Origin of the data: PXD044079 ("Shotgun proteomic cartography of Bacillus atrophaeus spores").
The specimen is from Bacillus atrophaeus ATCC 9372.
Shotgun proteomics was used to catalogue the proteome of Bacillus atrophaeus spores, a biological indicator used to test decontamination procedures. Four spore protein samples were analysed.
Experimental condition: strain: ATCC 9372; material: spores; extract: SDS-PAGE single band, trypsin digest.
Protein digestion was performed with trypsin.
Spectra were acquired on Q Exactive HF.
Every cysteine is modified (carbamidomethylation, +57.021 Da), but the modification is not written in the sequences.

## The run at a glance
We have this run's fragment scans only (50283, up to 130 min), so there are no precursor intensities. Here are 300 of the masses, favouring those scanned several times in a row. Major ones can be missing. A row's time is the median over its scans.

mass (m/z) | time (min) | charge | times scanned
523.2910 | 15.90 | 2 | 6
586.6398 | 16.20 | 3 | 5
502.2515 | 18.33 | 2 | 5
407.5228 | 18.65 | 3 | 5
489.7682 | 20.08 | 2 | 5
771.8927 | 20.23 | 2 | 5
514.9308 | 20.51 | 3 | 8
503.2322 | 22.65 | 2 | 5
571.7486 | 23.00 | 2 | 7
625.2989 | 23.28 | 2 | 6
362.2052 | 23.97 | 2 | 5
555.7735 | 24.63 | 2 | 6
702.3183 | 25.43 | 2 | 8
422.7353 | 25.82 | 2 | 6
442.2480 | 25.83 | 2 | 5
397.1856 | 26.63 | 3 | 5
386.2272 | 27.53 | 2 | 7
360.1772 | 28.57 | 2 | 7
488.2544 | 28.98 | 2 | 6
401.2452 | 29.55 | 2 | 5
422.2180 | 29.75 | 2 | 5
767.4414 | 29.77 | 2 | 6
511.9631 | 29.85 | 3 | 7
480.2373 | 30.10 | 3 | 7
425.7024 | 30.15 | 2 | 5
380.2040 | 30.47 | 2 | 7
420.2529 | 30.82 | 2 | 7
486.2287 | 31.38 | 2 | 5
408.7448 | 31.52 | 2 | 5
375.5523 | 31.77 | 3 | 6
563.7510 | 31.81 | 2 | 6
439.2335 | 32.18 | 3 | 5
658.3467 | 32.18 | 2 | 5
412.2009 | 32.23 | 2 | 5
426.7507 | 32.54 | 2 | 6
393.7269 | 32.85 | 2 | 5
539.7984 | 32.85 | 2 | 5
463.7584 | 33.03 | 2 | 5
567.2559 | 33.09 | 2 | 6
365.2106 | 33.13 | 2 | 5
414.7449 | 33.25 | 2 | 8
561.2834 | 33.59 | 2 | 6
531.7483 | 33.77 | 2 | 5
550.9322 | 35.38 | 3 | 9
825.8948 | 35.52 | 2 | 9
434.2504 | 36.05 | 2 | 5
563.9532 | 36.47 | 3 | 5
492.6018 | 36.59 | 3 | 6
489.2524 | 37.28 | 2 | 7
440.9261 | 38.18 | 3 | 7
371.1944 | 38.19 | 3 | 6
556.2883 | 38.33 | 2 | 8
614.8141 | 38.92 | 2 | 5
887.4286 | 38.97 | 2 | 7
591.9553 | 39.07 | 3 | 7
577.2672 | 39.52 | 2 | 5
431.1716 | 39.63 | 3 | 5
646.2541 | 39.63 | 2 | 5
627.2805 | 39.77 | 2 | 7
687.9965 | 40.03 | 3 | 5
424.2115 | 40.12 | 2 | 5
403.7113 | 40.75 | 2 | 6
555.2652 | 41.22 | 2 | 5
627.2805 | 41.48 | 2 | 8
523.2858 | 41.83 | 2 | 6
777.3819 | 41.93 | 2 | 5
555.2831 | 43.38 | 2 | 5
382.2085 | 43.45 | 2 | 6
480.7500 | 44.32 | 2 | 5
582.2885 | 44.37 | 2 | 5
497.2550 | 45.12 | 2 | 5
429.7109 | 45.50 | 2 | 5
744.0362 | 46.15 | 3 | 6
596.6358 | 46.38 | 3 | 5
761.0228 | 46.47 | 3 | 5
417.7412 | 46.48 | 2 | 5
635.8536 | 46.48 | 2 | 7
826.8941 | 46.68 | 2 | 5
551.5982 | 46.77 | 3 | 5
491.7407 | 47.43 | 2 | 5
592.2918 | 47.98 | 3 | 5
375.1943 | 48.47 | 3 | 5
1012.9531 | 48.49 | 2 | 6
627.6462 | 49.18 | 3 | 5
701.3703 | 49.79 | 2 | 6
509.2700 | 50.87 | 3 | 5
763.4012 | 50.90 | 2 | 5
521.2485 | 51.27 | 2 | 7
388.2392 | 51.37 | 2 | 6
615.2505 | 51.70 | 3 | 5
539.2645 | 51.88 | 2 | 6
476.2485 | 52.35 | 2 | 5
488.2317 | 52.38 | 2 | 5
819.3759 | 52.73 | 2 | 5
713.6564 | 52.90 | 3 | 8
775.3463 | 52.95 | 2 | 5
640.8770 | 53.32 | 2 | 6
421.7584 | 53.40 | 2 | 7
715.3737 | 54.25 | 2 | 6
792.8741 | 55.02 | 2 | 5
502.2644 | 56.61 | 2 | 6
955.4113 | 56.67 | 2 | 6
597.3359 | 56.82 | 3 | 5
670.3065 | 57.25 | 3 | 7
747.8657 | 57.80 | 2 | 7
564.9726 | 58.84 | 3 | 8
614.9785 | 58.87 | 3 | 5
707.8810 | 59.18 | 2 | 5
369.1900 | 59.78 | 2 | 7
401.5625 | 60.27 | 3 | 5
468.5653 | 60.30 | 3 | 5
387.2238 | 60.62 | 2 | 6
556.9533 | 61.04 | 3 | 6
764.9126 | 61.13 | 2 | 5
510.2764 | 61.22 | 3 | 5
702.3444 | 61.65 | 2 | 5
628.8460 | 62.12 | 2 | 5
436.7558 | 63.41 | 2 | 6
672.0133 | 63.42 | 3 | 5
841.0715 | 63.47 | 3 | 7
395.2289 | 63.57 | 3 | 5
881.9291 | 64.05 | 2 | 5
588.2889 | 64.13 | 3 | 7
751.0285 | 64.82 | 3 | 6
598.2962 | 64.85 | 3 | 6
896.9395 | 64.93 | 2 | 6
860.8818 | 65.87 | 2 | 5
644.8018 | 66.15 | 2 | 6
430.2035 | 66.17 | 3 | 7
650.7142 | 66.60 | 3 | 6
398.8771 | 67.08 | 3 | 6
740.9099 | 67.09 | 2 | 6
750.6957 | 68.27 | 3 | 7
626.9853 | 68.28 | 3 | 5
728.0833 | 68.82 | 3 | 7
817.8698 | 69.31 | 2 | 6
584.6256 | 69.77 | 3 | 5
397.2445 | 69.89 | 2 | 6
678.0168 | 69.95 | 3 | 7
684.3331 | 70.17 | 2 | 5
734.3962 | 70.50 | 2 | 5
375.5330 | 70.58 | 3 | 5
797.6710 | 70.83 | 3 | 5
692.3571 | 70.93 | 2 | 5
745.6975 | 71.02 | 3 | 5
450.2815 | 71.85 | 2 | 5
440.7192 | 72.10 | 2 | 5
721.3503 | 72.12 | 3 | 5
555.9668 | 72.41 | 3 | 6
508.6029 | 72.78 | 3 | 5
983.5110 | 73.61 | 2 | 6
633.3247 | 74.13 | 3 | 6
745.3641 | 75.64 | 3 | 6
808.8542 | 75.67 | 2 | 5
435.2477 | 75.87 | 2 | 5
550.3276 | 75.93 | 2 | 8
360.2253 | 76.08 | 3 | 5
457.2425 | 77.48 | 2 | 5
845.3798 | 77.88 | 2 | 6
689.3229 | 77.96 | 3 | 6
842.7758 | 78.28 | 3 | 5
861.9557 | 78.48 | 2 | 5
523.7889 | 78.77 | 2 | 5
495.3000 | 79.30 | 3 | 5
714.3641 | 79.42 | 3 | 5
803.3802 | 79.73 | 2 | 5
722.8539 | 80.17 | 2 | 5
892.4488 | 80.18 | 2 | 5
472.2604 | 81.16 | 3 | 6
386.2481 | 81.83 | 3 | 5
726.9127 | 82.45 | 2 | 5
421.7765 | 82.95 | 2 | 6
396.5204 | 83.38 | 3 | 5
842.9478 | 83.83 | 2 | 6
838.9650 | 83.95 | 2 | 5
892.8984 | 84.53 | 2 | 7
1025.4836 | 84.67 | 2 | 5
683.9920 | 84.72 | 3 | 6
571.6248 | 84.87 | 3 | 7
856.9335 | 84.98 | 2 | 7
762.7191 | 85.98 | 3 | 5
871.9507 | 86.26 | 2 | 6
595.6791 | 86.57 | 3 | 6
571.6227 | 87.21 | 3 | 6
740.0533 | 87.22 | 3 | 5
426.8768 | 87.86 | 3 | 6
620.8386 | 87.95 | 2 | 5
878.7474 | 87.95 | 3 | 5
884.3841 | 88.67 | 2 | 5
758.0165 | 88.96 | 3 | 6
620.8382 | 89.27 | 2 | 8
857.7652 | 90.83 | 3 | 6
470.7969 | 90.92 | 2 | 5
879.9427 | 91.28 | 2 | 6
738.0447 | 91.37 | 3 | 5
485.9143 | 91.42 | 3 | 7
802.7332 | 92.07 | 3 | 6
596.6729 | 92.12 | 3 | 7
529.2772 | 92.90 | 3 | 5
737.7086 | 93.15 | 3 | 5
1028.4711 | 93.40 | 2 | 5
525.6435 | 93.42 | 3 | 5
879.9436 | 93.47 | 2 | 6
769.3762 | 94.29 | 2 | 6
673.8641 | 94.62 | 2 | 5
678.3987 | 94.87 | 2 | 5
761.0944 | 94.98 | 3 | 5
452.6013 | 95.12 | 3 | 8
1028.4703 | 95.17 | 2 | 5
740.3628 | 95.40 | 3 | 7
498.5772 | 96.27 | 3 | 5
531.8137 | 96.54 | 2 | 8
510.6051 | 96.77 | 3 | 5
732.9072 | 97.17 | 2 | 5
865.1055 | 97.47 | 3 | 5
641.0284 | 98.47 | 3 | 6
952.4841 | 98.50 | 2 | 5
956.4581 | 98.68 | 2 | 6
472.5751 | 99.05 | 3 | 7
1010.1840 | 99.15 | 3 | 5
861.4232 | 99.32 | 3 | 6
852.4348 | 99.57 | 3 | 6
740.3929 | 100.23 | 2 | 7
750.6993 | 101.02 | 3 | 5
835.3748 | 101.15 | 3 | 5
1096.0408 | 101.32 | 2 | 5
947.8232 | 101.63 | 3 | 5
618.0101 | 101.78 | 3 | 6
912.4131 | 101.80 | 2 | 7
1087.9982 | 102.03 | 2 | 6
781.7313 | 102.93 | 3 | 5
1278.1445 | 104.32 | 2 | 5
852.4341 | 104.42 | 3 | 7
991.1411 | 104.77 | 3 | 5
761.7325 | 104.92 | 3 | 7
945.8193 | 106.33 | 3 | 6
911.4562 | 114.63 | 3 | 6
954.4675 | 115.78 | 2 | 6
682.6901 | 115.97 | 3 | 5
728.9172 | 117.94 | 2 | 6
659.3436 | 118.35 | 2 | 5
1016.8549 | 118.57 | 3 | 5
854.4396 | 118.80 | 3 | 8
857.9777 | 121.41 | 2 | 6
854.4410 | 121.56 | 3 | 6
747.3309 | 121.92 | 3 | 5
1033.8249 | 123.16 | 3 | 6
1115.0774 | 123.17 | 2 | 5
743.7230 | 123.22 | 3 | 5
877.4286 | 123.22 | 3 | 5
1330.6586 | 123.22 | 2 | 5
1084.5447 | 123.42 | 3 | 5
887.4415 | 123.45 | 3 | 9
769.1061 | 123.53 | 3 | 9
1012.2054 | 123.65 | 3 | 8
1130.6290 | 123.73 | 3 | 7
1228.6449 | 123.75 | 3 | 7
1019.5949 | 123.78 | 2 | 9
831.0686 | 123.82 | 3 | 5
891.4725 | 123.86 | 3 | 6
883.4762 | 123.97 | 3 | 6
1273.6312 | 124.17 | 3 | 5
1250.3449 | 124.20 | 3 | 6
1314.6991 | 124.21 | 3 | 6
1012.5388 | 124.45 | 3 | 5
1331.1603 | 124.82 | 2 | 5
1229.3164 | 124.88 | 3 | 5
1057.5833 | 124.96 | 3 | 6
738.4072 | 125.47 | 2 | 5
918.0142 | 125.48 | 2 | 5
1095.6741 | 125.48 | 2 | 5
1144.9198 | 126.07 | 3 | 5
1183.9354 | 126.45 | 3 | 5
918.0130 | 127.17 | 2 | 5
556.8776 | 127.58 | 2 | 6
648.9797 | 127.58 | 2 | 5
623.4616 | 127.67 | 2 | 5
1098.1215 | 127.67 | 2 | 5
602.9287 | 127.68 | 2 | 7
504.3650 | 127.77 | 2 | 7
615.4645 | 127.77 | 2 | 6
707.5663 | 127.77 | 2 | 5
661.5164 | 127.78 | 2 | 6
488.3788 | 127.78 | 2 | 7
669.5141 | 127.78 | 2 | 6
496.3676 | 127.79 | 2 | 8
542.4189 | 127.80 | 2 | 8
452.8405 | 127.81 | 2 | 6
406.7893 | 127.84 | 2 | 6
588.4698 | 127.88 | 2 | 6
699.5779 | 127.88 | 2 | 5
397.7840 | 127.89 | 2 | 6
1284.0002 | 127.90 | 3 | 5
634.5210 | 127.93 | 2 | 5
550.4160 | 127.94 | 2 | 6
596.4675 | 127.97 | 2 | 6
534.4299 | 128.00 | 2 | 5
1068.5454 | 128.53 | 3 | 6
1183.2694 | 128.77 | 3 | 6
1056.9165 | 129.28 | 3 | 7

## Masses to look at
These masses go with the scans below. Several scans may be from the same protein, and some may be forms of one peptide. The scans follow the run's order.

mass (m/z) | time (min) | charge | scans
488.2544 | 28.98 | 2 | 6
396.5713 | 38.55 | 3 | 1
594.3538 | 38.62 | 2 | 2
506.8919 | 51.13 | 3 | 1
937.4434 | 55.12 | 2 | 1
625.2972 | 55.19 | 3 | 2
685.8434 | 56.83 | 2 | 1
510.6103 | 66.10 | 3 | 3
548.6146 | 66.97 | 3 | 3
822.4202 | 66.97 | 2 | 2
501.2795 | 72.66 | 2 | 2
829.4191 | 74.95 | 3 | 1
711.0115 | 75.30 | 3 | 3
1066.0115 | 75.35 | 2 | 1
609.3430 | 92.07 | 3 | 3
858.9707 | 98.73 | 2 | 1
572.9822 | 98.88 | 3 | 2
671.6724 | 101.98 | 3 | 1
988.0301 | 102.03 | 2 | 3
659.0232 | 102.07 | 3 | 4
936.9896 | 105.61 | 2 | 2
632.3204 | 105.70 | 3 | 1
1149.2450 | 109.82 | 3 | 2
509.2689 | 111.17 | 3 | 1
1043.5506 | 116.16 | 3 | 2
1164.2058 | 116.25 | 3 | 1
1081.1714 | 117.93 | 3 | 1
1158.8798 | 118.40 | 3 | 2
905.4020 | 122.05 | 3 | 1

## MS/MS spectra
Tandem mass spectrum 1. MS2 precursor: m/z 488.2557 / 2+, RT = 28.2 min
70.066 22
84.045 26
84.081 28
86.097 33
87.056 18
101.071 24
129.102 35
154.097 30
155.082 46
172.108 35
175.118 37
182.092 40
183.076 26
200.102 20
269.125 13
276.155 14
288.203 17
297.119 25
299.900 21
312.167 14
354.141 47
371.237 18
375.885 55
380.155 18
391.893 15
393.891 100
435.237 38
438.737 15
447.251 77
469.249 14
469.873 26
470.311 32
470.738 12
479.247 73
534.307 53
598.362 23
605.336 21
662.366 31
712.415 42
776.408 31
What it could be:
1. QANGAVM[Oxidation]IR: 0.99
From: Polyribonucleotide nucleotidyltransferase (pnp, A0ABM5LWP3)
Matched peaks:
84.045	imm(Q-NH3)
86.097	imm(L/I)
87.056	imm(N)
101.071	a1
172.108	a2
175.118	y1
182.092	b2-H2O
183.076	b2-NH3
200.102	b2
288.203	y2
297.119	b3-NH3
354.141	b4-NH3
371.237	y3-CH4SO
435.237	y3
470.311	y4-CH4SO
479.247	precursor-H2O^2+
534.307	y4
598.362	y6-CH4SO
605.336	y5
662.366	y6
776.408	y7

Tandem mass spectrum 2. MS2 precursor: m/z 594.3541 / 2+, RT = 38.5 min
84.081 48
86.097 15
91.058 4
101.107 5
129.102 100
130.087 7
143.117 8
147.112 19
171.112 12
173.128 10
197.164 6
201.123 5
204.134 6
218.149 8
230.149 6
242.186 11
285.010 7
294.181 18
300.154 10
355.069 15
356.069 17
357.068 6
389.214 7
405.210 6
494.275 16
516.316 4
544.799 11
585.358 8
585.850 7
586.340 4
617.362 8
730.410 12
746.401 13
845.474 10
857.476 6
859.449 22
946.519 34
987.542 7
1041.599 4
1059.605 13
What it could be:
1. KLTVETGQLAK: 0.99
From: Polyribonucleotide nucleotidyltransferase (pnp, A0ABM5LWP3)
Matched peaks:
84.081	imm(K-NH3)
86.097	imm(L/I)
101.107	a1
129.102	y1-H2O
130.087	y1-NH3
147.112	y1
201.123	y2-NH3
218.149	y2
242.186	b2
516.316	y5
585.358	precursor-H2O^2+
585.850	precursor-NH3^2+
617.362	y6
746.401	y7
845.474	y8
857.476	b8
946.519	y9
1041.599	b10
1059.605	y10
Further peaks fit a co-eluting peptide: VTKEDIINAGK (2+), giving y2 204.134, y4 389.214, y7 730.410, y8 859.449, y9 987.542

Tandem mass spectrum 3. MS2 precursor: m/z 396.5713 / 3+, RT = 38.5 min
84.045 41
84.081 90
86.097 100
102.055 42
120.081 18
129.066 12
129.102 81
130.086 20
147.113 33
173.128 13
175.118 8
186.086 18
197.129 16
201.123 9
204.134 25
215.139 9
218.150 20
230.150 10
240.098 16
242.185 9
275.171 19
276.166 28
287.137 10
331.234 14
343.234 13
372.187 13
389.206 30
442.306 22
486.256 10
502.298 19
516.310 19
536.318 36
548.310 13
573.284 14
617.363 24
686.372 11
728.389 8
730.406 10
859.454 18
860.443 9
The same neutral mass as scan 2, at another charge and at about the same time. Recurring here: scan 2's b2, y1, y2, y5 and y6.
What it could be:
1. KLTVETGQLAK: 0.99
From: Polyribonucleotide nucleotidyltransferase (pnp, A0ABM5LWP3)
Matched peaks:
84.045	imm(E-H2O)
84.081	imm(K-NH3)
86.097	imm(L/I)
102.055	imm(E)
129.102	y1-H2O
130.086	y1-NH3
147.113	y1
201.123	y2-NH3
218.150	y2
230.150	y4^2+
242.185	b2
287.137	int. TGQ
331.234	y3
343.234	b3
442.306	b4
516.310	y5
617.363	y6
728.389	y7-H2O
Further peaks fit a co-eluting peptide: VTKEDIINAGK (3+), giving y2 204.134, y3 275.171, y5 502.298, b5 573.284, b6 686.372, y7 730.406, y8 859.454

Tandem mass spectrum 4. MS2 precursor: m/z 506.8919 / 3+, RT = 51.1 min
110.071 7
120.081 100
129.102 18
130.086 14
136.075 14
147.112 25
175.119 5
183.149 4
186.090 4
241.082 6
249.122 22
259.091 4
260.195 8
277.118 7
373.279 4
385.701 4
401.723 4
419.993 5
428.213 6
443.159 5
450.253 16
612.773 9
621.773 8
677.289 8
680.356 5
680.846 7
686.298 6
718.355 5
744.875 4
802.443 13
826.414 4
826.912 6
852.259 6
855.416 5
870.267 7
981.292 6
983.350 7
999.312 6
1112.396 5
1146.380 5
What it could be:
1. FEEEEHDDDIIK: 0.99
From: Polyribonucleotide nucleotidyltransferase (pnp, A0ABM5LWP3)
Matched peaks:
110.071	imm(H)
120.081	imm(F)
129.102	y1-H2O
130.086	y1-NH3
147.112	y1
241.082	int. EE-H2O
249.122	a2
259.091	int. EE
260.195	y2
277.118	b2
373.279	y3
428.213	y7^2+
612.773	y10-H2O^2+
621.773	y10^2+
677.289	y11-H2O^2+
686.298	y11^2+
718.355	y6
855.416	y7
1146.380	b9

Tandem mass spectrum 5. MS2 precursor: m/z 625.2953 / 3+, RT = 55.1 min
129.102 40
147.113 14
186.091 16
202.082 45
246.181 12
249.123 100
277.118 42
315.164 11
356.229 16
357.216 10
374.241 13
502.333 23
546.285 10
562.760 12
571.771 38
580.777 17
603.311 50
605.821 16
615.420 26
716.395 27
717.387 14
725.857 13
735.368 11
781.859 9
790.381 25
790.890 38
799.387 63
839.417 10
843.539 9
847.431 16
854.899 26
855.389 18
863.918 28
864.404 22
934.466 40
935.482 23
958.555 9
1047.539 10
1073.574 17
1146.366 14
Against scan 4, the neutral mass is about 355.21 Da heavier. The peaks in common include that scan's b2, b9 and y1. Shifted by that mass, divided by the ion's charge: that scan's y2 to 615.420 (y5 here), y6 to 1073.574 (y9 here), y7^2+ to 605.821 (y10^2+ here), y10^2+ to 799.387 (y13^2+ here), y11^2+ to 863.918 (y14^2+ here).
What it could be:
1. FEEEEHDDDIIKQVK: 0.90
From: Polyribonucleotide nucleotidyltransferase (pnp, A0ABM5LWP3)
Matched peaks:
129.102	y1-H2O
147.113	y1
246.181	y2
249.123	a2
277.118	b2
356.229	y3-H2O
357.216	y3-NH3
374.241	y3
502.333	y4
605.821	y10^2+
615.420	y5
725.857	y12-H2O^2+
790.381	y13-H2O^2+
790.890	y13-NH3^2+
799.387	y13^2+
843.539	y7
854.899	y14-H2O^2+
855.389	b14-H2O^2+
863.918	y14^2+
864.404	b14^2+
958.555	y8
1073.574	y9
1146.366	b9
Further peaks fit a co-eluting peptide: SNISMIGPTGSGK (2+), giving b2 202.082, b3 315.164, y6 546.285, y7 603.311, y8 716.395, y9 847.431, y10 934.466

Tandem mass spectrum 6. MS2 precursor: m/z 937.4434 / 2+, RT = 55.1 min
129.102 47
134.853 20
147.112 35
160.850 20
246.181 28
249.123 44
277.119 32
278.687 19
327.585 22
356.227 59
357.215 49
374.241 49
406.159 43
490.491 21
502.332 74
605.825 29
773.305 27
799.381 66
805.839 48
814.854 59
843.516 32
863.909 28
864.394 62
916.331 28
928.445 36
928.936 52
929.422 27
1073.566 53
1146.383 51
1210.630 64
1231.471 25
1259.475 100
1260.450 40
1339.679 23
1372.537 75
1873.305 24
Same neutral mass as scan 5, in a different charge state and at about the same time. Shared peaks include scan 5's y1, y2, y3, y4, y9, y10^2+, y13^2+ and y14^2+.
What it could be:
1. FEEEEHDDDIIKQVK: 0.99
From: Polyribonucleotide nucleotidyltransferase (pnp, A0ABM5LWP3)
Matched peaks:
129.102	y1-H2O
147.112	y1
246.181	y2
249.123	a2
277.119	b2
356.227	y3-H2O
357.215	y3-NH3
374.241	y3
406.159	b3
502.332	y4
605.825	y10^2+
799.381	y13^2+
805.839	b13-H2O^2+
814.854	b13^2+
843.516	y7
863.909	y14^2+
864.394	b14^2+
916.331	b7
928.445	precursor-H2O^2+
928.936	precursor-NH3^2+
1073.566	y9
1146.383	b9
1210.630	y10
1231.471	a10
1259.475	b10
1339.679	y11
1372.537	b11

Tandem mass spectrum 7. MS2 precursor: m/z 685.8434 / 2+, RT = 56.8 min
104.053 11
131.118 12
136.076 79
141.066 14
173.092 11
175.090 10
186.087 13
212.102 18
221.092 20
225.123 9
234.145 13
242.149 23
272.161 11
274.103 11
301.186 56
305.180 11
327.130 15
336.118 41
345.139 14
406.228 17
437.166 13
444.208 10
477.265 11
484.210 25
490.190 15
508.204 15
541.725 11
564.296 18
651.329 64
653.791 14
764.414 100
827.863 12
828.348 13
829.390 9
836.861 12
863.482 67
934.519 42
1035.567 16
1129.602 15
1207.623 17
What it could be:
1. YGDTAVLSSATASK: 0.99
From: Polyribonucleotide nucleotidyltransferase (pnp, A0ABM5LWP3)
Matched peaks:
136.076	imm(Y)
173.092	int. TA
221.092	b2
234.145	y2
272.161	int. TAV
274.103	int. GDT
305.180	y3
336.118	b3
345.139	int. GDTA
406.228	y4
437.166	b4
477.265	y5
490.190	b5-H2O
508.204	b5
564.296	y6
651.329	y7
764.414	y8
863.482	y9
934.519	y10
1035.567	y11
1207.623	y13

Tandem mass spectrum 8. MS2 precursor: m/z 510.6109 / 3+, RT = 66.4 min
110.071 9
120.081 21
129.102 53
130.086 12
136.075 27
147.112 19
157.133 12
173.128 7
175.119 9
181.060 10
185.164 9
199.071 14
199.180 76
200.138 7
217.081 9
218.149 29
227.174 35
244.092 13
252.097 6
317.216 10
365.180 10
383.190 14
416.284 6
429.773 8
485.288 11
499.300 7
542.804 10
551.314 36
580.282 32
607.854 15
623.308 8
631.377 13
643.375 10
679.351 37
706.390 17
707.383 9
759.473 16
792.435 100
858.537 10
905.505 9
What it could be:
1. EDAINEVKNTVVAK: 0.99
From: Polyribonucleotide nucleotidyltransferase (pnp, A0ABM5LWP3)
Matched peaks:
129.102	y1-H2O
130.086	y1-NH3
147.112	y1
200.138	y2-H2O
217.081	a2
218.149	y2
317.216	y3
416.284	y4
429.773	y8^2+
485.288	y9-H2O^2+
542.804	y10-NH3^2+
551.314	y10^2+
607.854	y11^2+
631.377	y6
643.375	y12^2+
759.473	y7
858.537	y8

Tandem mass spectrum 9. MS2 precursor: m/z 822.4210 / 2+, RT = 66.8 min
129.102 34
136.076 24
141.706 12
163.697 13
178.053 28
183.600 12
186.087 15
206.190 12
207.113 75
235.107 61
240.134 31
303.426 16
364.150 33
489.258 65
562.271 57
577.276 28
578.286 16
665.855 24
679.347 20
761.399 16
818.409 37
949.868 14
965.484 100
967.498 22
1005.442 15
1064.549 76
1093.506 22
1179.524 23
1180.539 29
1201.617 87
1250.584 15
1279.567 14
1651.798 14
What it could be:
1. GQEKHVFTIDWAGR: 0.90
From: Polyribonucleotide nucleotidyltransferase (pnp, A0ABM5LWP3)
Matched peaks:
186.087	b2
489.258	y4
562.271	b5-H2O
578.286	b10^2+
679.347	b6
818.409	y7
965.484	y8
1064.549	y9
1201.617	y10

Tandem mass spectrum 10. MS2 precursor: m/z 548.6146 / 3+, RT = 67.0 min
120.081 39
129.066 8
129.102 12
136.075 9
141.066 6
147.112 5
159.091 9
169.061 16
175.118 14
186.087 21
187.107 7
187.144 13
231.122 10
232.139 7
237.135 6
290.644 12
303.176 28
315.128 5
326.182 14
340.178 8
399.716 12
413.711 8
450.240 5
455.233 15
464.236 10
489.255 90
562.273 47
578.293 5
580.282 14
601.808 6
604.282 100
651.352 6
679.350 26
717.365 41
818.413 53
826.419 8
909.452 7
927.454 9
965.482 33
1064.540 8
The same neutral mass as scan 9, in a different charge state and at about the same time. The peaks in common include that scan's b2, b6, b10^2+, y4, y7, y8 and y9.
What it could be:
1. GQEKHVFTIDWAGR: 0.99
From: Polyribonucleotide nucleotidyltransferase (pnp, A0ABM5LWP3)
Matched peaks:
120.081	imm(F)
129.066	int. AG
159.091	imm(W)
169.061	b2-NH3
175.118	y1
186.087	b2
232.139	y2
237.135	int. HV
290.644	b5^2+
303.176	y3
315.128	b3
340.178	b6^2+
413.711	b7^2+
455.233	b8-H2O^2+
464.236	b8^2+
489.255	y4
562.273	b5-H2O
578.293	b10^2+
580.282	b5
604.282	y5
651.352	a6
679.350	b6
717.365	y6
818.413	y7
826.419	b7
909.452	b8-H2O
965.482	y8
1064.540	y9

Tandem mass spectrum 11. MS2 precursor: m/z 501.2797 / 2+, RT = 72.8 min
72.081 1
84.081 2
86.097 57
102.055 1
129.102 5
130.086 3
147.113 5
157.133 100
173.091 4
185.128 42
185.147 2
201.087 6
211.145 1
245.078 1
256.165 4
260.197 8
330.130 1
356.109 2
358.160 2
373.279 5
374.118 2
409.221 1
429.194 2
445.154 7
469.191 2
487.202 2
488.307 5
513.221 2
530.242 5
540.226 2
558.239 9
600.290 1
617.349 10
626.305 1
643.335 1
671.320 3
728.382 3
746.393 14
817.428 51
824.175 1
What it could be:
1. ALAEEDLLK: 0.99
From: Polyribonucleotide nucleotidyltransferase (pnp, A0ABM5LWP3)
Matched peaks:
84.081	imm(K-NH3)
86.097	imm(L/I)
102.055	imm(E)
129.102	y1-H2O
130.086	y1-NH3
147.113	y1
157.133	a2
173.091	int. AE-CO
185.128	b2
201.087	int. AE
245.078	int. ED
256.165	b3
260.197	y2
330.130	int. AEE
356.109	int. EED-H2O
358.160	int. EDL
373.279	y3
374.118	int. EED
409.221	y7^2+
445.154	int. AEED
487.202	int. EEDL
488.307	y4
617.349	y5
728.382	y6-H2O
746.393	y6
817.428	y7

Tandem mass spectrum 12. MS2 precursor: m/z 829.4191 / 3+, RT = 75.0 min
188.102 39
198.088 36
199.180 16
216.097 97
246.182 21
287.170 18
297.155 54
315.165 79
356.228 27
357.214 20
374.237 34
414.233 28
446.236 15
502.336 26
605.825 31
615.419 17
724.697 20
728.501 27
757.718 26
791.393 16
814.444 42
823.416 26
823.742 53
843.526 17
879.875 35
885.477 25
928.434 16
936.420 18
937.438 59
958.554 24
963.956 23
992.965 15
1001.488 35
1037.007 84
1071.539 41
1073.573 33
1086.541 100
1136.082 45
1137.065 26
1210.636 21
Compared with scan 6, this peptide measures about 612.36 Da heavier. The peaks in common include scan 6's y2, y3, y4, y7, y9, y10 and y10^2+.
What it could be:
1. NTVVAKFEEEEHDDDIIKQVK: 0.99
From: Polyribonucleotide nucleotidyltransferase (pnp, A0ABM5LWP3)
Matched peaks:
188.102	a2
198.088	b2-H2O
216.097	b2
246.182	y2
287.170	a3
297.155	b3-H2O
315.165	b3
356.228	y3-H2O
357.214	y3-NH3
374.237	y3
414.233	b4
502.336	y4
605.825	y10^2+
615.419	y5
724.697	y18^3+
728.501	y6
757.718	y19^3+
823.416	precursor-H2O^3+
823.742	precursor-NH3^3+
843.526	y7
879.875	b15^2+
928.434	y15-H2O^2+
936.420	b16^2+
937.438	y15^2+
958.554	y8
992.965	b17^2+
1001.488	y16^2+
1037.007	y17^2+
1073.573	y9
1086.541	y18^2+
1136.082	y19^2+
1210.636	y10

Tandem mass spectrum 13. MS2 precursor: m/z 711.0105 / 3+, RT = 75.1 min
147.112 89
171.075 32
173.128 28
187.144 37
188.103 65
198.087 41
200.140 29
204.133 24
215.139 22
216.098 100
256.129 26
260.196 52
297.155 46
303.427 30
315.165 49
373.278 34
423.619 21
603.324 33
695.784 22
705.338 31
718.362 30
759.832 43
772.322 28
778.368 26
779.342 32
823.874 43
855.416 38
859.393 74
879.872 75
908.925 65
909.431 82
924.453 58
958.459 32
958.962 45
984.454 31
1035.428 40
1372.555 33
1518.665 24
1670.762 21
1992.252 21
Compared with scan 12, the neutral mass is about 355.23 Da lighter. Recurring here: scan 12's b2, b3 and b15^2+. Shifted by that mass: that scan's y4 to 147.112 (y1 here), y5 to 260.196 (y2 here), y6 to 373.278 (y3 here), y8 to 603.324 (y5 here), y9 to 718.362 (y6 here).
What it could be:
1. NTVVAKFEEEEHDDDIIK: 0.99
From: Polyribonucleotide nucleotidyltransferase (pnp, A0ABM5LWP3)
Matched peaks:
147.112	y1
187.144	y3^2+
188.103	a2
198.087	b2-H2O
200.140	int. AK
216.098	b2
260.196	y2
297.155	b3-H2O
315.165	b3
373.278	y3
603.324	y5
705.338	precursor-NH3^3+
718.362	y6
759.832	y12^2+
823.874	y13^2+
855.416	y7
859.393	y14^2+
879.872	b15^2+
908.925	y15^2+
909.431	y15^2+ iso1
958.459	y16^2+
958.962	y16^2+ iso1
984.454	y8
1518.665	y12

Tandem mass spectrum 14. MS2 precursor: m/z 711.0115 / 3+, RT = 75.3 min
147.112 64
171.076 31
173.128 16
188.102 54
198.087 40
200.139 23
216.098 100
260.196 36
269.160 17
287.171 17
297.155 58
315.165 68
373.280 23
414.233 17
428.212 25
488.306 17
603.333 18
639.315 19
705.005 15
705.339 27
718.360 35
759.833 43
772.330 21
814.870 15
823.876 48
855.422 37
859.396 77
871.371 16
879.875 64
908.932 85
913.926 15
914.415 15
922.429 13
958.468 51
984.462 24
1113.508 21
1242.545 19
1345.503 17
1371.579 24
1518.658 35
Same precursor as scan 13 and at about the same time. Recurring here: scan 13's y7, y8, y12, y12^2+, y13^2+, y14^2+, y15^2+ and y16^2+.
What it could be:
1. NTVVAKFEEEEHDDDIIK: 0.99
From: Polyribonucleotide nucleotidyltransferase (pnp, A0ABM5LWP3)
Matched peaks:
147.112	y1
188.102	a2
198.087	b2-H2O
200.139	int. AK
216.098	b2
260.196	y2
287.171	a3
297.155	b3-H2O
315.165	b3
373.280	y3
414.233	b4
428.212	y7^2+
488.306	y4
603.333	y5
639.315	y16^3+
705.005	precursor-H2O^3+
705.339	precursor-NH3^3+
718.360	y6
759.833	y12^2+
814.870	y13-H2O^2+
823.876	y13^2+
855.422	y7
859.396	y14^2+
879.875	b15^2+
908.932	y15^2+
958.468	y16^2+
984.462	y8
1113.508	y9
1242.545	y10
1371.579	y11
1518.658	y12

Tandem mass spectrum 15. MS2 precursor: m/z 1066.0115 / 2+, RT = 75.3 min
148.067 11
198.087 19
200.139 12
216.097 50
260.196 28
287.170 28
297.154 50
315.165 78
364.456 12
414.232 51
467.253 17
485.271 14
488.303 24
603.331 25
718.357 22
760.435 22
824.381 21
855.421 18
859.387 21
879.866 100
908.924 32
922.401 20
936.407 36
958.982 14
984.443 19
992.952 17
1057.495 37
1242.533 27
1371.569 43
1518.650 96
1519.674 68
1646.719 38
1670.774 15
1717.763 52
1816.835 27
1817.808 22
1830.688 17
The same neutral mass as scan 13, at another charge and at about the same time. Shared peaks include scan 13's b15^2+, y2, y5, y6, y7, y12, y14^2+ and y15^2+.
What it could be:
1. NTVVAKFEEEEHDDDIIK: 0.99
From: Polyribonucleotide nucleotidyltransferase (pnp, A0ABM5LWP3)
Matched peaks:
198.087	b2-H2O
200.139	int. AK
216.097	b2
260.196	y2
287.170	a3
297.154	b3-H2O
315.165	b3
414.232	b4
467.253	b5-H2O
485.271	b5
488.303	y4
603.331	y5
718.357	y6
760.435	b7
855.421	y7
859.387	y14^2+
879.866	b15^2+
908.924	y15^2+
936.407	b16^2+
984.443	b17-NH3^2+
992.952	b17^2+
1057.495	precursor-NH3^2+
1242.533	y10
1371.569	y11
1518.650	y12
1646.719	y13
1717.763	y14
1816.835	y15

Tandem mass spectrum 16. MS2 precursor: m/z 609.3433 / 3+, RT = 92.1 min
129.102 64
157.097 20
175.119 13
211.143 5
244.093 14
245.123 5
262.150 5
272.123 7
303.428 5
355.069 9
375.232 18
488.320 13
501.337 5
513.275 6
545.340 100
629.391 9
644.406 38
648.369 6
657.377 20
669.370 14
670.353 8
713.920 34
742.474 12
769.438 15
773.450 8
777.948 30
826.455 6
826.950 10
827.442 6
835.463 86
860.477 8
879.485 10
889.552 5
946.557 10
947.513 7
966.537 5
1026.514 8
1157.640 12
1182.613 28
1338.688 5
What it could be:
1. GVDQIRPLSSEVGILSR: 0.99
From: Polyribonucleotide nucleotidyltransferase (pnp, A0ABM5LWP3)
Matched peaks:
129.102	a2
157.097	b2
175.119	y1
211.143	int. PL
244.093	int. DQ
245.123	y2-NH3
262.150	y2
272.123	b3
375.232	y3
488.320	y4
513.275	int. DQIR
545.340	y5
644.406	y6
648.369	y12-H2O^2+
657.377	y12^2+
669.370	b6
713.920	y13^2+
769.438	y14-NH3^2+
773.450	y7
777.948	y14^2+
826.455	b16^2+
826.950	y15-NH3^2+
835.463	y15^2+
860.477	y8
947.513	y9
966.537	b9
1157.640	y11
1182.613	b11
1338.688	b13

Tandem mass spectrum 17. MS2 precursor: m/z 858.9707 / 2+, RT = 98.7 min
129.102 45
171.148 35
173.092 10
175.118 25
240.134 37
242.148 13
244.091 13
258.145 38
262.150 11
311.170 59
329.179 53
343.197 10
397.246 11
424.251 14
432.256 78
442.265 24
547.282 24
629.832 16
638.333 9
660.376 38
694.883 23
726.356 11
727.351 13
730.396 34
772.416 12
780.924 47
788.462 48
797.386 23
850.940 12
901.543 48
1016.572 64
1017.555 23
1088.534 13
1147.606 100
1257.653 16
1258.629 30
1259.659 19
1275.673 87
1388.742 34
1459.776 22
What it could be:
1. GVTALQMDIKIDGLSR: 0.99
From: Polyribonucleotide nucleotidyltransferase (pnp, A0ABM5LWP3)
Matched peaks:
129.102	a2
173.092	int. TA
175.118	y1
240.134	b3-H2O
242.148	int. LQ
258.145	b3
262.150	y2
311.170	b4-H2O
329.179	b4
424.251	b5-H2O
432.256	y4
442.265	b5
547.282	y5
629.832	y11-NH3^2+
638.333	y11^2+
660.376	y6
694.883	y12^2+
730.396	y13^2+
772.416	y14-NH3^2+
780.924	y14^2+
788.462	y7
901.543	y8
1016.572	y9
1147.606	y10
1257.653	y11-H2O
1258.629	y11-NH3
1275.673	y11
1388.742	y12
1459.776	y13

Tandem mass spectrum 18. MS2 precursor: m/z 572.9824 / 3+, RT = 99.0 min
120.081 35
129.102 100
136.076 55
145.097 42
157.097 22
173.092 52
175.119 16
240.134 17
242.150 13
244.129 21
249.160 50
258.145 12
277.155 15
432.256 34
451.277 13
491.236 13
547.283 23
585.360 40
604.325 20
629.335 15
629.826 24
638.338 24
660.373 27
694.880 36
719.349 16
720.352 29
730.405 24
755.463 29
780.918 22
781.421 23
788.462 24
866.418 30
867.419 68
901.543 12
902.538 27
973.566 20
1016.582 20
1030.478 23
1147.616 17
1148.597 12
The same neutral mass as scan 17, at another charge and at about the same time. Shared peaks include that scan's y7, y8, y9, y10, y11^2+, y12^2+, y13^2+ and y14^2+.
What it could be:
1. GVTALQMDIKIDGLSR: 0.99
From: Polyribonucleotide nucleotidyltransferase (pnp, A0ABM5LWP3)
Matched peaks:
129.102	a2
157.097	b2
175.119	y1
240.134	b3-H2O
242.150	int. LQ
258.145	b3
432.256	y4
451.277	y8^2+
547.283	y5
629.335	y11-H2O^2+
629.826	y11-NH3^2+
638.338	y11^2+
660.373	y6
694.880	y12^2+
730.405	y13^2+
780.918	y14^2+
781.421	y14^2+ iso1
788.462	y7
901.543	y8
1016.582	y9
1147.616	y10
Further peaks fit a co-eluting peptide: TAAFGIPLVEK (2+), giving b2 173.092, b3 244.129, y5 585.360, y7 755.463, y8 902.538, y9 973.566

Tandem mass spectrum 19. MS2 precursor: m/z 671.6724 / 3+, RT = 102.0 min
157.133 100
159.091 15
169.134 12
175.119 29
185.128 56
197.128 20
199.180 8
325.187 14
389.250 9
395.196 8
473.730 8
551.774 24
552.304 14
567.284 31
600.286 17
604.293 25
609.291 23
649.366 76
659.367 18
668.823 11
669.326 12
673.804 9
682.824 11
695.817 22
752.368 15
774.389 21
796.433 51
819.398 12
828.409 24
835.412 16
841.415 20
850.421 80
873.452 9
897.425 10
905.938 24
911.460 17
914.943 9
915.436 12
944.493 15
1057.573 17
What it could be:
1. ALEPVIPSEKDFPYTIR and a calcium ion in place of two protons (+37.947 Da), position not fixed by the fragments: 0.90
From: Polyribonucleotide nucleotidyltransferase (pnp, A0ABM5LWP3)
Matched peaks:
157.133	a2
169.134	int. PV-CO
175.119	y1
185.128	b2
197.128	int. PV
325.187	y5^2+
389.250	y3
551.774	b10^2+
567.284	y14^3+
600.286	b11-H2O^2+
609.291	b11^2+
649.366	y5
682.824	b12^2+
695.817	y11^2+
752.368	y12^2+
796.433	y6
841.415	y14-H2O^2+
850.421	y14^2+
905.938	y15-H2O^2+
911.460	y7
914.943	y15^2+

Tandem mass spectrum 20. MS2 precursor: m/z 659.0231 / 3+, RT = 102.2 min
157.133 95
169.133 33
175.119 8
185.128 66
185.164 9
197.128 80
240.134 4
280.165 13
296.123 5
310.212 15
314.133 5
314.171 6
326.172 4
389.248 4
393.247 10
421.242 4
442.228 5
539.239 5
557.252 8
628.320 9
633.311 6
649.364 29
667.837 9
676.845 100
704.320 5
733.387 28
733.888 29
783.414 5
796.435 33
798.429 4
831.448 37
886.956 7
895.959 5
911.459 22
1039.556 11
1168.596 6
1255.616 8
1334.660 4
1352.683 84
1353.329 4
Against scan 19, this peptide measures about 37.95 Da lighter. Shared peaks include that scan's b2, y1, y3, y5, y6 and y7. Moved by the same mass, divided by the ion's charge: that scan's y11^2+ to 676.845, y12^2+ to 733.387, y14^2+ to 831.448.
What it could be:
1. ALEPVIPSEKDFPYTIR: 0.99
From: Polyribonucleotide nucleotidyltransferase (pnp, A0ABM5LWP3)
Matched peaks:
157.133	a2
169.133	int. PV-CO
175.119	y1
185.128	b2
197.128	int. PV
296.123	int. PSE-H2O
310.212	int. PVI
314.133	int. PSE
314.171	b3
326.172	int. EPV
389.248	y3
442.228	int. PSEK
557.252	int. PSEKD
628.320	y10^2+
649.364	y5
667.837	y11-H2O^2+
676.845	y11^2+
704.320	int. PSEKDF
733.387	y12^2+
733.888	y12^2+ iso1
796.435	y6
831.448	y14^2+
886.956	y15-H2O^2+
911.459	y7
1039.556	y8
1168.596	y9
1334.660	y11-H2O
1352.683	y11

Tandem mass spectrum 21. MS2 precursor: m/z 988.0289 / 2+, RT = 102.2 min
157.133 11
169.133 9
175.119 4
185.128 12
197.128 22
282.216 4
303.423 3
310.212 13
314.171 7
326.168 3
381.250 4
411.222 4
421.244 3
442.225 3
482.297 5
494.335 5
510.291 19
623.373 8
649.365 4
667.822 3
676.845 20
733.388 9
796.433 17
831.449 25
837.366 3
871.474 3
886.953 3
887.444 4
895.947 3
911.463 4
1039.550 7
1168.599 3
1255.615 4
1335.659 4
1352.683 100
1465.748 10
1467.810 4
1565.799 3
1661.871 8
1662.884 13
Same neutral mass as scan 20, at another charge and at about the same time. Shared peaks include that scan's y6, y7, y8, y9, y11, y11^2+, y12^2+ and y14^2+.
What it could be:
1. ALEPVIPSEKDFPYTIR: 0.99
From: Polyribonucleotide nucleotidyltransferase (pnp, A0ABM5LWP3)
Matched peaks:
157.133	a2
169.133	int. PV-CO
175.119	y1
185.128	b2
197.128	int. PV
310.212	int. PVI
314.171	b3
326.168	int. EPV
411.222	b4
442.225	int. PSEK
482.297	a5
510.291	b5
623.373	b6
649.365	y5
676.845	y11^2+
733.388	y12^2+
796.433	y6
831.449	y14^2+
886.953	y15-H2O^2+
887.444	y15-NH3^2+
911.463	y7
1039.550	y8
1168.599	y9
1255.615	y10
1335.659	y11-NH3
1352.683	y11
1465.748	y12
1661.871	y14
1662.884	y14 iso1

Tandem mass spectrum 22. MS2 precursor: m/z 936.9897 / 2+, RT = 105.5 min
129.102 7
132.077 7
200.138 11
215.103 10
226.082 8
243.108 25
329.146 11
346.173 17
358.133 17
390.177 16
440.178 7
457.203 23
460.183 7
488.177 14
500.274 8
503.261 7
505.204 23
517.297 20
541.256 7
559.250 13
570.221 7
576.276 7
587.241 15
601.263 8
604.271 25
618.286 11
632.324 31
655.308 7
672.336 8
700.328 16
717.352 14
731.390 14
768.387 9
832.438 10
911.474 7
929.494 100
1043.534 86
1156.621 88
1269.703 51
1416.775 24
What it could be:
1. VDNQFIINPTVDQLEK: 0.99
From: Polyribonucleotide nucleotidyltransferase (pnp, A0ABM5LWP3)
Matched peaks:
129.102	y1-H2O
215.103	b2
243.108	int. NQ
329.146	b3
358.133	int. DNQ
390.177	int. NQF
440.178	b4-NH3
457.203	b4
500.274	y4-NH3
503.261	int. NQFI
505.204	int. DNQF
517.297	y4
576.276	a5
587.241	b5-NH3
604.271	b5
632.324	y5
700.328	b6-NH3
717.352	b6
731.390	y6
832.438	y7
911.474	y8-H2O
929.494	y8
1043.534	y9
1156.621	y10
1269.703	y11
1416.775	y12

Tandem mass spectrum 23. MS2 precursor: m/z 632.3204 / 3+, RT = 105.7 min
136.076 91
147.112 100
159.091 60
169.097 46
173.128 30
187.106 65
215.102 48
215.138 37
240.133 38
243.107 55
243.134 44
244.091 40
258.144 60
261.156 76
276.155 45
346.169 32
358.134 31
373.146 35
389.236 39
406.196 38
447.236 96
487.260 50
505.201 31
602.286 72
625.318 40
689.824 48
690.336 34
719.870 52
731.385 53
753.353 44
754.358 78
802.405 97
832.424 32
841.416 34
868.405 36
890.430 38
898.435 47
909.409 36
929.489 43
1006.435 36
What it could be: none found

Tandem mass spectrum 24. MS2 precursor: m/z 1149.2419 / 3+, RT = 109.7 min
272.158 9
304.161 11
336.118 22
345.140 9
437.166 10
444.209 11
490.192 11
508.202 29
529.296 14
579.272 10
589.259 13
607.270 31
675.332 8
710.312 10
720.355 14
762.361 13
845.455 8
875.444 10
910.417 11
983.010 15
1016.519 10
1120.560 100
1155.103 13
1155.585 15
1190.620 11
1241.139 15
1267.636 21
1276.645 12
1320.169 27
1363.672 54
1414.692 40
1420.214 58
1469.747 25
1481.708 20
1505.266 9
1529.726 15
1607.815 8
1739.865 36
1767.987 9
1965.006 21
Against scan 7, this peptide measures about 2075.03 Da heavier. Shared peaks include that scan's b3, b4 and b5.
What it could be:
1. YGDTAVLSSATASKEPKPLDFFPLTVNYEER: 0.99
From: Polyribonucleotide nucleotidyltransferase (pnp, A0ABM5LWP3)
Matched peaks:
272.158	int. TAV
304.161	y2
336.118	b3
345.140	int. GDTA
437.166	b4
490.192	b5-H2O
508.202	b5
579.272	a6
589.259	b6-H2O
607.270	b6
710.312	y5
720.355	b7
910.417	y7
983.010	y16^2+
1016.519	b20^2+
1120.560	y9
1155.103	y19^2+
1190.620	y20^2+
1241.139	y21^2+
1267.636	y10
1276.645	y22^2+
1320.169	y23^2+
1363.672	y24^2+
1414.692	y11
1420.214	y25^2+
1469.747	y26^2+
1481.708	b15
1505.266	y27^2+
1529.726	y12
1739.865	y14
1965.006	y16

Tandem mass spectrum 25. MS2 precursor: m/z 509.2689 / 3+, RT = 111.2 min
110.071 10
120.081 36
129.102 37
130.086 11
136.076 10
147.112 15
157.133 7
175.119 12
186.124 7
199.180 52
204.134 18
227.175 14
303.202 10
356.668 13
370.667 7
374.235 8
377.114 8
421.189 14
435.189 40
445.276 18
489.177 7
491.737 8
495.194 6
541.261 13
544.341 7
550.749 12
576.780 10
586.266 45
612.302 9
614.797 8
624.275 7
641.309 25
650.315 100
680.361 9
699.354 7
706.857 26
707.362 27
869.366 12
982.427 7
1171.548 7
What it could be:
1. LIAFQEEIVAAVGK with a calcium ion in place of two protons (+37.947 Da) (unlocalised): 0.90
From: Polyribonucleotide nucleotidyltransferase (pnp, A0ABM5LWP3)
Matched peaks:
120.081	imm(F)
129.102	y1-H2O
130.086	y1-NH3
147.112	y1
186.124	y2-H2O
199.180	a2
204.134	y2
227.175	b2
303.202	y3
374.235	y4
445.276	b4
541.261	y10^2+
544.341	y6
614.797	y11^2+
641.309	y12-H2O^2+
650.315	y12^2+
706.857	y13^2+
707.362	y13^2+ iso1
869.366	b7

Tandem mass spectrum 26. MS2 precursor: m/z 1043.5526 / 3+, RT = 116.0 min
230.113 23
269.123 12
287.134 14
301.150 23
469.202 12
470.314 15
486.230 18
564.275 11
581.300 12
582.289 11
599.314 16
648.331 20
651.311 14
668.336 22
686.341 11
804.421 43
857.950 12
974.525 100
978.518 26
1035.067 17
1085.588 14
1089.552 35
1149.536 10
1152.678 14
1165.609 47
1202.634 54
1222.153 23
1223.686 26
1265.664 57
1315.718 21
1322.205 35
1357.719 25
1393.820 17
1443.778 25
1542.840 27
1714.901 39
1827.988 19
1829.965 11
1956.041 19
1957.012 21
What it could be:
1. GQTQALSICTLGALGDVQILDGLGVEESKR: 0.90
From: Polyribonucleotide nucleotidyltransferase (pnp, A0ABM5LWP3)
Matched peaks:
230.113	int. QT
269.123	b3-H2O
287.134	b3
301.150	int. TQA
469.202	b5-NH3
486.230	b5
581.300	b6-H2O
582.289	b6-NH3
599.314	b6
648.331	y5
668.336	b7-H2O
686.341	b7
804.421	y7
857.950	y16^2+
974.525	y9
978.518	y19^2+
1035.067	y20^2+
1085.588	y21^2+
1089.552	y10
1165.609	y22^2+
1202.634	y11
1222.153	y23^2+
1265.664	y24^2+
1315.718	y12
1322.205	y25^2+
1357.719	y26^2+
1443.778	y13
1542.840	y14
1714.901	y16
1827.988	y17
1956.041	y19

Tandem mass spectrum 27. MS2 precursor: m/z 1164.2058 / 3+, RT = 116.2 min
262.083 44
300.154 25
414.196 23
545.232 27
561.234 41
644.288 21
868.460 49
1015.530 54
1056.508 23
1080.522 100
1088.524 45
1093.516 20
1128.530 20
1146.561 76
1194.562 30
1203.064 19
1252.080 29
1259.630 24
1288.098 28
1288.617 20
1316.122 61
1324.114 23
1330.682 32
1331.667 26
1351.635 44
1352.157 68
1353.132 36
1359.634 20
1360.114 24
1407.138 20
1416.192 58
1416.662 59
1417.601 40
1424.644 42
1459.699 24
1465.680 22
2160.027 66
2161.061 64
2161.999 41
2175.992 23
What it could be:
1. DAINM[Oxidation]VEAGADEVPEETMLEAIMFGHEEIKR: 0.90
From: Polyribonucleotide nucleotidyltransferase (pnp, A0ABM5LWP3)
Matched peaks:
262.083	int. NM[Oxidation]
300.154	b3
414.196	b4
561.234	b5
868.460	y7
1015.530	y8
1080.522	y18^2+
1146.561	y9
1194.562	y20^2+
1252.080	y21^2+
1259.630	y10
1316.122	y23^2+
1330.682	y11
1351.635	y24^2+
1407.138	y25-H2O^2+
1459.699	y12
1465.680	y26^2+
2160.027	y18

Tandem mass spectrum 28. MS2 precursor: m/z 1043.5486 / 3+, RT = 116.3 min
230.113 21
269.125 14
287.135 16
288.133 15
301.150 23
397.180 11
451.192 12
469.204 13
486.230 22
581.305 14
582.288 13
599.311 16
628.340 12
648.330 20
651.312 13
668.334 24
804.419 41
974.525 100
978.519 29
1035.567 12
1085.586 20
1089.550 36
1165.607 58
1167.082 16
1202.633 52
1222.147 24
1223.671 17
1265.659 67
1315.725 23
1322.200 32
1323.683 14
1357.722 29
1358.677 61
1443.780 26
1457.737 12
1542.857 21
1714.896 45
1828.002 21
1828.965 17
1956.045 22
The same precursor as scan 26 and at about the same time. Shared peaks include scan 26's y19, y19^2+, y21^2+, y22^2+, y23^2+, y24^2+, y25^2+ and y26^2+.
What it could be:
1. GQTQALSICTLGALGDVQILDGLGVEESKR: 0.99
From: Polyribonucleotide nucleotidyltransferase (pnp, A0ABM5LWP3)
Matched peaks:
230.113	int. QT
269.125	b3-H2O
287.135	b3
301.150	int. TQA
397.180	b4-H2O
469.204	b5-NH3
486.230	b5
581.305	b6-H2O
582.288	b6-NH3
599.311	b6
648.330	y5
668.334	b7-H2O
804.419	y7
974.525	y9
978.519	y19^2+
1085.586	y21^2+
1089.550	y10
1165.607	y22^2+
1202.633	y11
1222.147	y23^2+
1265.659	y24^2+
1315.725	y12
1322.200	y25^2+
1357.722	y26^2+
1443.780	y13
1542.857	y14
1714.896	y16
1956.045	y19

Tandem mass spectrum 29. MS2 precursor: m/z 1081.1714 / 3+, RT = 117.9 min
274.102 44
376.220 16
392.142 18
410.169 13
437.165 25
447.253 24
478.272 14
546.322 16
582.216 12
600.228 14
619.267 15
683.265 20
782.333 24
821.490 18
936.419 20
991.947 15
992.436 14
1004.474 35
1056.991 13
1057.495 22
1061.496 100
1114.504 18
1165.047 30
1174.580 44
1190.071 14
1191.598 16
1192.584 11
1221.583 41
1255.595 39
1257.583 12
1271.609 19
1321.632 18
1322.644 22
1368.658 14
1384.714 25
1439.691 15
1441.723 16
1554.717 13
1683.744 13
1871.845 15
What it could be:
1. SGEYYTVLTDIQGMEDALGDM[Oxidation]DFKVAGTAK: 0.99
From: Polyribonucleotide nucleotidyltransferase (pnp, A0ABM5LWP3)
Matched peaks:
274.102	b3
376.220	y4
437.165	b4
447.253	y5
546.322	y6
582.216	b5-H2O
600.228	b5
683.265	b6-H2O
782.333	b7-H2O
821.490	y8
936.419	y18^2+
991.947	y19-NH3^2+
1056.991	y20^2+
1057.495	y20^2+ iso1
1114.504	y21^2+
1165.047	y22^2+
1191.598	y12-CH4SO
1221.583	y23^2+
1255.595	y12
1321.632	y25^2+
1368.658	y13
1554.717	y15
1871.845	y18

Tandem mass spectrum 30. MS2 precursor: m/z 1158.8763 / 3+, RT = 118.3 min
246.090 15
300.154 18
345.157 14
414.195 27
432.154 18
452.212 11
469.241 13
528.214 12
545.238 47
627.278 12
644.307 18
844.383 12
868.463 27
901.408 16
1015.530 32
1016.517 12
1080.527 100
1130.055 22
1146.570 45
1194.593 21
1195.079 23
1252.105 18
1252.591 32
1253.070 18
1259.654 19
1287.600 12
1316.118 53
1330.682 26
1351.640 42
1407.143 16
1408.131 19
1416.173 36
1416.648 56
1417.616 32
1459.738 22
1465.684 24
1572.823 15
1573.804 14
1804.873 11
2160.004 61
Relative to scan 27, the neutral mass is about 15.99 Da lighter. Recurring here: that scan's y10, y11, y18, y18^2+, y21^2+, y23^2+, y24^2+ and y26^2+. Shifted by that mass: scan 27's b5 to 545.238.
What it could be:
1. DAINMVEAGADEVPEETMLEAIMFGHEEIKR: 0.99
From: Polyribonucleotide nucleotidyltransferase (pnp, A0ABM5LWP3)
Matched peaks:
246.090	int. NM
300.154	b3
345.157	int. NMV
414.195	b4
528.214	b5-NH3
545.238	b5
627.278	b6-NH3
644.307	b6
844.383	b8
868.463	y7
901.408	b9
1015.530	y8
1080.527	y18^2+
1130.055	y19^2+
1146.570	y9
1194.593	y20^2+
1252.105	y21^2+
1259.654	y10
1287.600	y22^2+
1316.118	y23^2+
1330.682	y11
1351.640	y24^2+
1407.143	y25-H2O^2+
1416.173	y25^2+
1459.738	y12
1465.684	y26^2+
1572.823	y13
1804.873	y15
2160.004	y18

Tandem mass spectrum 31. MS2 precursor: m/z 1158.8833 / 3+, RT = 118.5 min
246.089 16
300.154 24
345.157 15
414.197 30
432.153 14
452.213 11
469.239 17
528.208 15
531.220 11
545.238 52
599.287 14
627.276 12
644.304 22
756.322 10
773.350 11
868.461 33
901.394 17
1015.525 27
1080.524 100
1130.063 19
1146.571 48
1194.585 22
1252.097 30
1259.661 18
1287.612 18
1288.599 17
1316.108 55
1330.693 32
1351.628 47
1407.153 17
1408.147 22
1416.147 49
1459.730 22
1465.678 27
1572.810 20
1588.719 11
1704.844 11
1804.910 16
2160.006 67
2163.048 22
Same precursor as scan 30 and at about the same time. Shared peaks include that scan's y19^2+, y20^2+, y21^2+, y22^2+, y23^2+, y24^2+, y25^2+ and y26^2+.
What it could be:
1. DAINMVEAGADEVPEETMLEAIMFGHEEIKR: 0.99
From: Polyribonucleotide nucleotidyltransferase (pnp, A0ABM5LWP3)
Matched peaks:
246.089	int. NM
300.154	b3
345.157	int. NMV
414.197	b4
528.208	b5-NH3
545.238	b5
627.276	b6-NH3
644.304	b6
756.322	b7-NH3
773.350	b7
868.461	y7
901.394	b9
1015.525	y8
1080.524	y18^2+
1130.063	y19^2+
1146.571	y9
1194.585	y20^2+
1252.097	y21^2+
1259.661	y10
1287.612	y22^2+
1316.108	y23^2+
1330.693	y11
1351.628	y24^2+
1407.153	y25-H2O^2+
1416.147	y25^2+
1459.730	y12
1465.678	y26^2+
1572.810	y13
1804.910	y15
2160.006	y18

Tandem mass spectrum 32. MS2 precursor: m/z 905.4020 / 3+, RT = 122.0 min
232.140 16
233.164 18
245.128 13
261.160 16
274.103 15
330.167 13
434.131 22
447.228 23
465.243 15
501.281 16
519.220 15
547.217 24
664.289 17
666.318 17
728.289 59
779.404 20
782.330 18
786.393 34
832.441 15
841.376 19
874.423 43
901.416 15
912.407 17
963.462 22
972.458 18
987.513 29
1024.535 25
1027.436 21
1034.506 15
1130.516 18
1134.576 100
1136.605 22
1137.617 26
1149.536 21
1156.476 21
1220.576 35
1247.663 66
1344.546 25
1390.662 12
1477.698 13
Compared with scan 29, the neutral mass is about 527.31 Da lighter. The peaks in common include that scan's b3. Shifted by that mass: that scan's y12 to 728.289 (y6 here), y18 to 1344.546 (y12 here).
What it could be:
1. SGEYYTVLTDIQGMEDALGDM[Oxidation]DFK: 0.90
From: Polyribonucleotide nucleotidyltransferase (pnp, A0ABM5LWP3)
Matched peaks:
274.103	b3
330.167	int. LTD
664.289	y6-CH4SO
728.289	y6
782.330	b7-H2O
841.376	y7
912.407	y8
1027.436	y9
1130.516	y20-H2O^2+
1156.476	y10
1344.546	y12
Further peaks fit a co-eluting peptide: FLASGIADAMATWVEAR (2+), giving b2 261.160, y8 963.462, y9 1034.506, y10 1149.536, y11 1220.576, y14 1477.698

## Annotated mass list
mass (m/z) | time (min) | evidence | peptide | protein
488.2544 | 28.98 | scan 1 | QANGAVM[Oxidation]IR | pnp
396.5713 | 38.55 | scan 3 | KLTVETGQLAK | pnp
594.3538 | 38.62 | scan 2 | KLTVETGQLAK | pnp
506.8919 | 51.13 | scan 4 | FEEEEHDDDIIK | pnp
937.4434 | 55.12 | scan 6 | FEEEEHDDDIIKQVK | pnp
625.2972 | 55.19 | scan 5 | FEEEEHDDDIIKQVK | pnp
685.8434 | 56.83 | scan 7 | YGDTAVLSSATASK | pnp
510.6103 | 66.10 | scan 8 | EDAINEVKNTVVAK | pnp
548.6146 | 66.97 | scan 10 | GQEKHVFTIDWAGR | pnp
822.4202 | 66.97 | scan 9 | GQEKHVFTIDWAGR | pnp
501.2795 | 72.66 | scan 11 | ALAEEDLLK | pnp
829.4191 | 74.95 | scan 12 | NTVVAKFEEEEHDDDIIKQVK | pnp
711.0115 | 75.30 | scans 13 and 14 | NTVVAKFEEEEHDDDIIK | pnp
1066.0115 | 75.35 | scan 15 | NTVVAKFEEEEHDDDIIK | pnp
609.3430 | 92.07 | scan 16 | GVDQIRPLSSEVGILSR | pnp
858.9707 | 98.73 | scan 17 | GVTALQMDIKIDGLSR | pnp
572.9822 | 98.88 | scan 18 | GVTALQMDIKIDGLSR | pnp
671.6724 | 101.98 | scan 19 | ALEPVIPSEKDFPYTIR with a calcium ion in place of two protons (+37.947 Da) (unlocalised) | pnp
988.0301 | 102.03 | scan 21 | ALEPVIPSEKDFPYTIR | pnp
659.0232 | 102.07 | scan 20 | ALEPVIPSEKDFPYTIR | pnp
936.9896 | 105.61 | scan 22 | VDNQFIINPTVDQLEK | pnp
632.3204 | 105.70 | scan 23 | no label | -
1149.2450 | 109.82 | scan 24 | YGDTAVLSSATASKEPKPLDFFPLTVNYEER | pnp
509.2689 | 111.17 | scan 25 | LIAFQEEIVAAVGK plus a calcium ion in place of two protons (+37.947 Da), site not determined | pnp
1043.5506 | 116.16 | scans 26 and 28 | GQTQALSICTLGALGDVQILDGLGVEESKR | pnp
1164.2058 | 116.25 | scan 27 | DAINM[Oxidation]VEAGADEVPEETMLEAIMFGHEEIKR | pnp
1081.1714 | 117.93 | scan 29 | SGEYYTVLTDIQGMEDALGDM[Oxidation]DFKVAGTAK | pnp
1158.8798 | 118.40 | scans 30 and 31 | DAINMVEAGADEVPEETMLEAIMFGHEEIKR | pnp
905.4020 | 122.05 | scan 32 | SGEYYTVLTDIQGMEDALGDM[Oxidation]DFK | pnp

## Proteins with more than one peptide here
- Scans 1, 2, 3, 4, 5, 6, 7, 8, 9, 10, 11, 12, 13, 14, 15, 16, 17, 18, 19, 20, 21, 22, 24, 25, 26, 27, 28, 29, 30, 31 and 32: 20 peptides of Polyribonucleotide nucleotidyltransferase (pnp, A0ABM5LWP3). These scans cover residues 2-66, 157-172, 184-228, 248-256, 267-295, 321-337, 347-376, 411-427 and 472-517 of its 705 residues.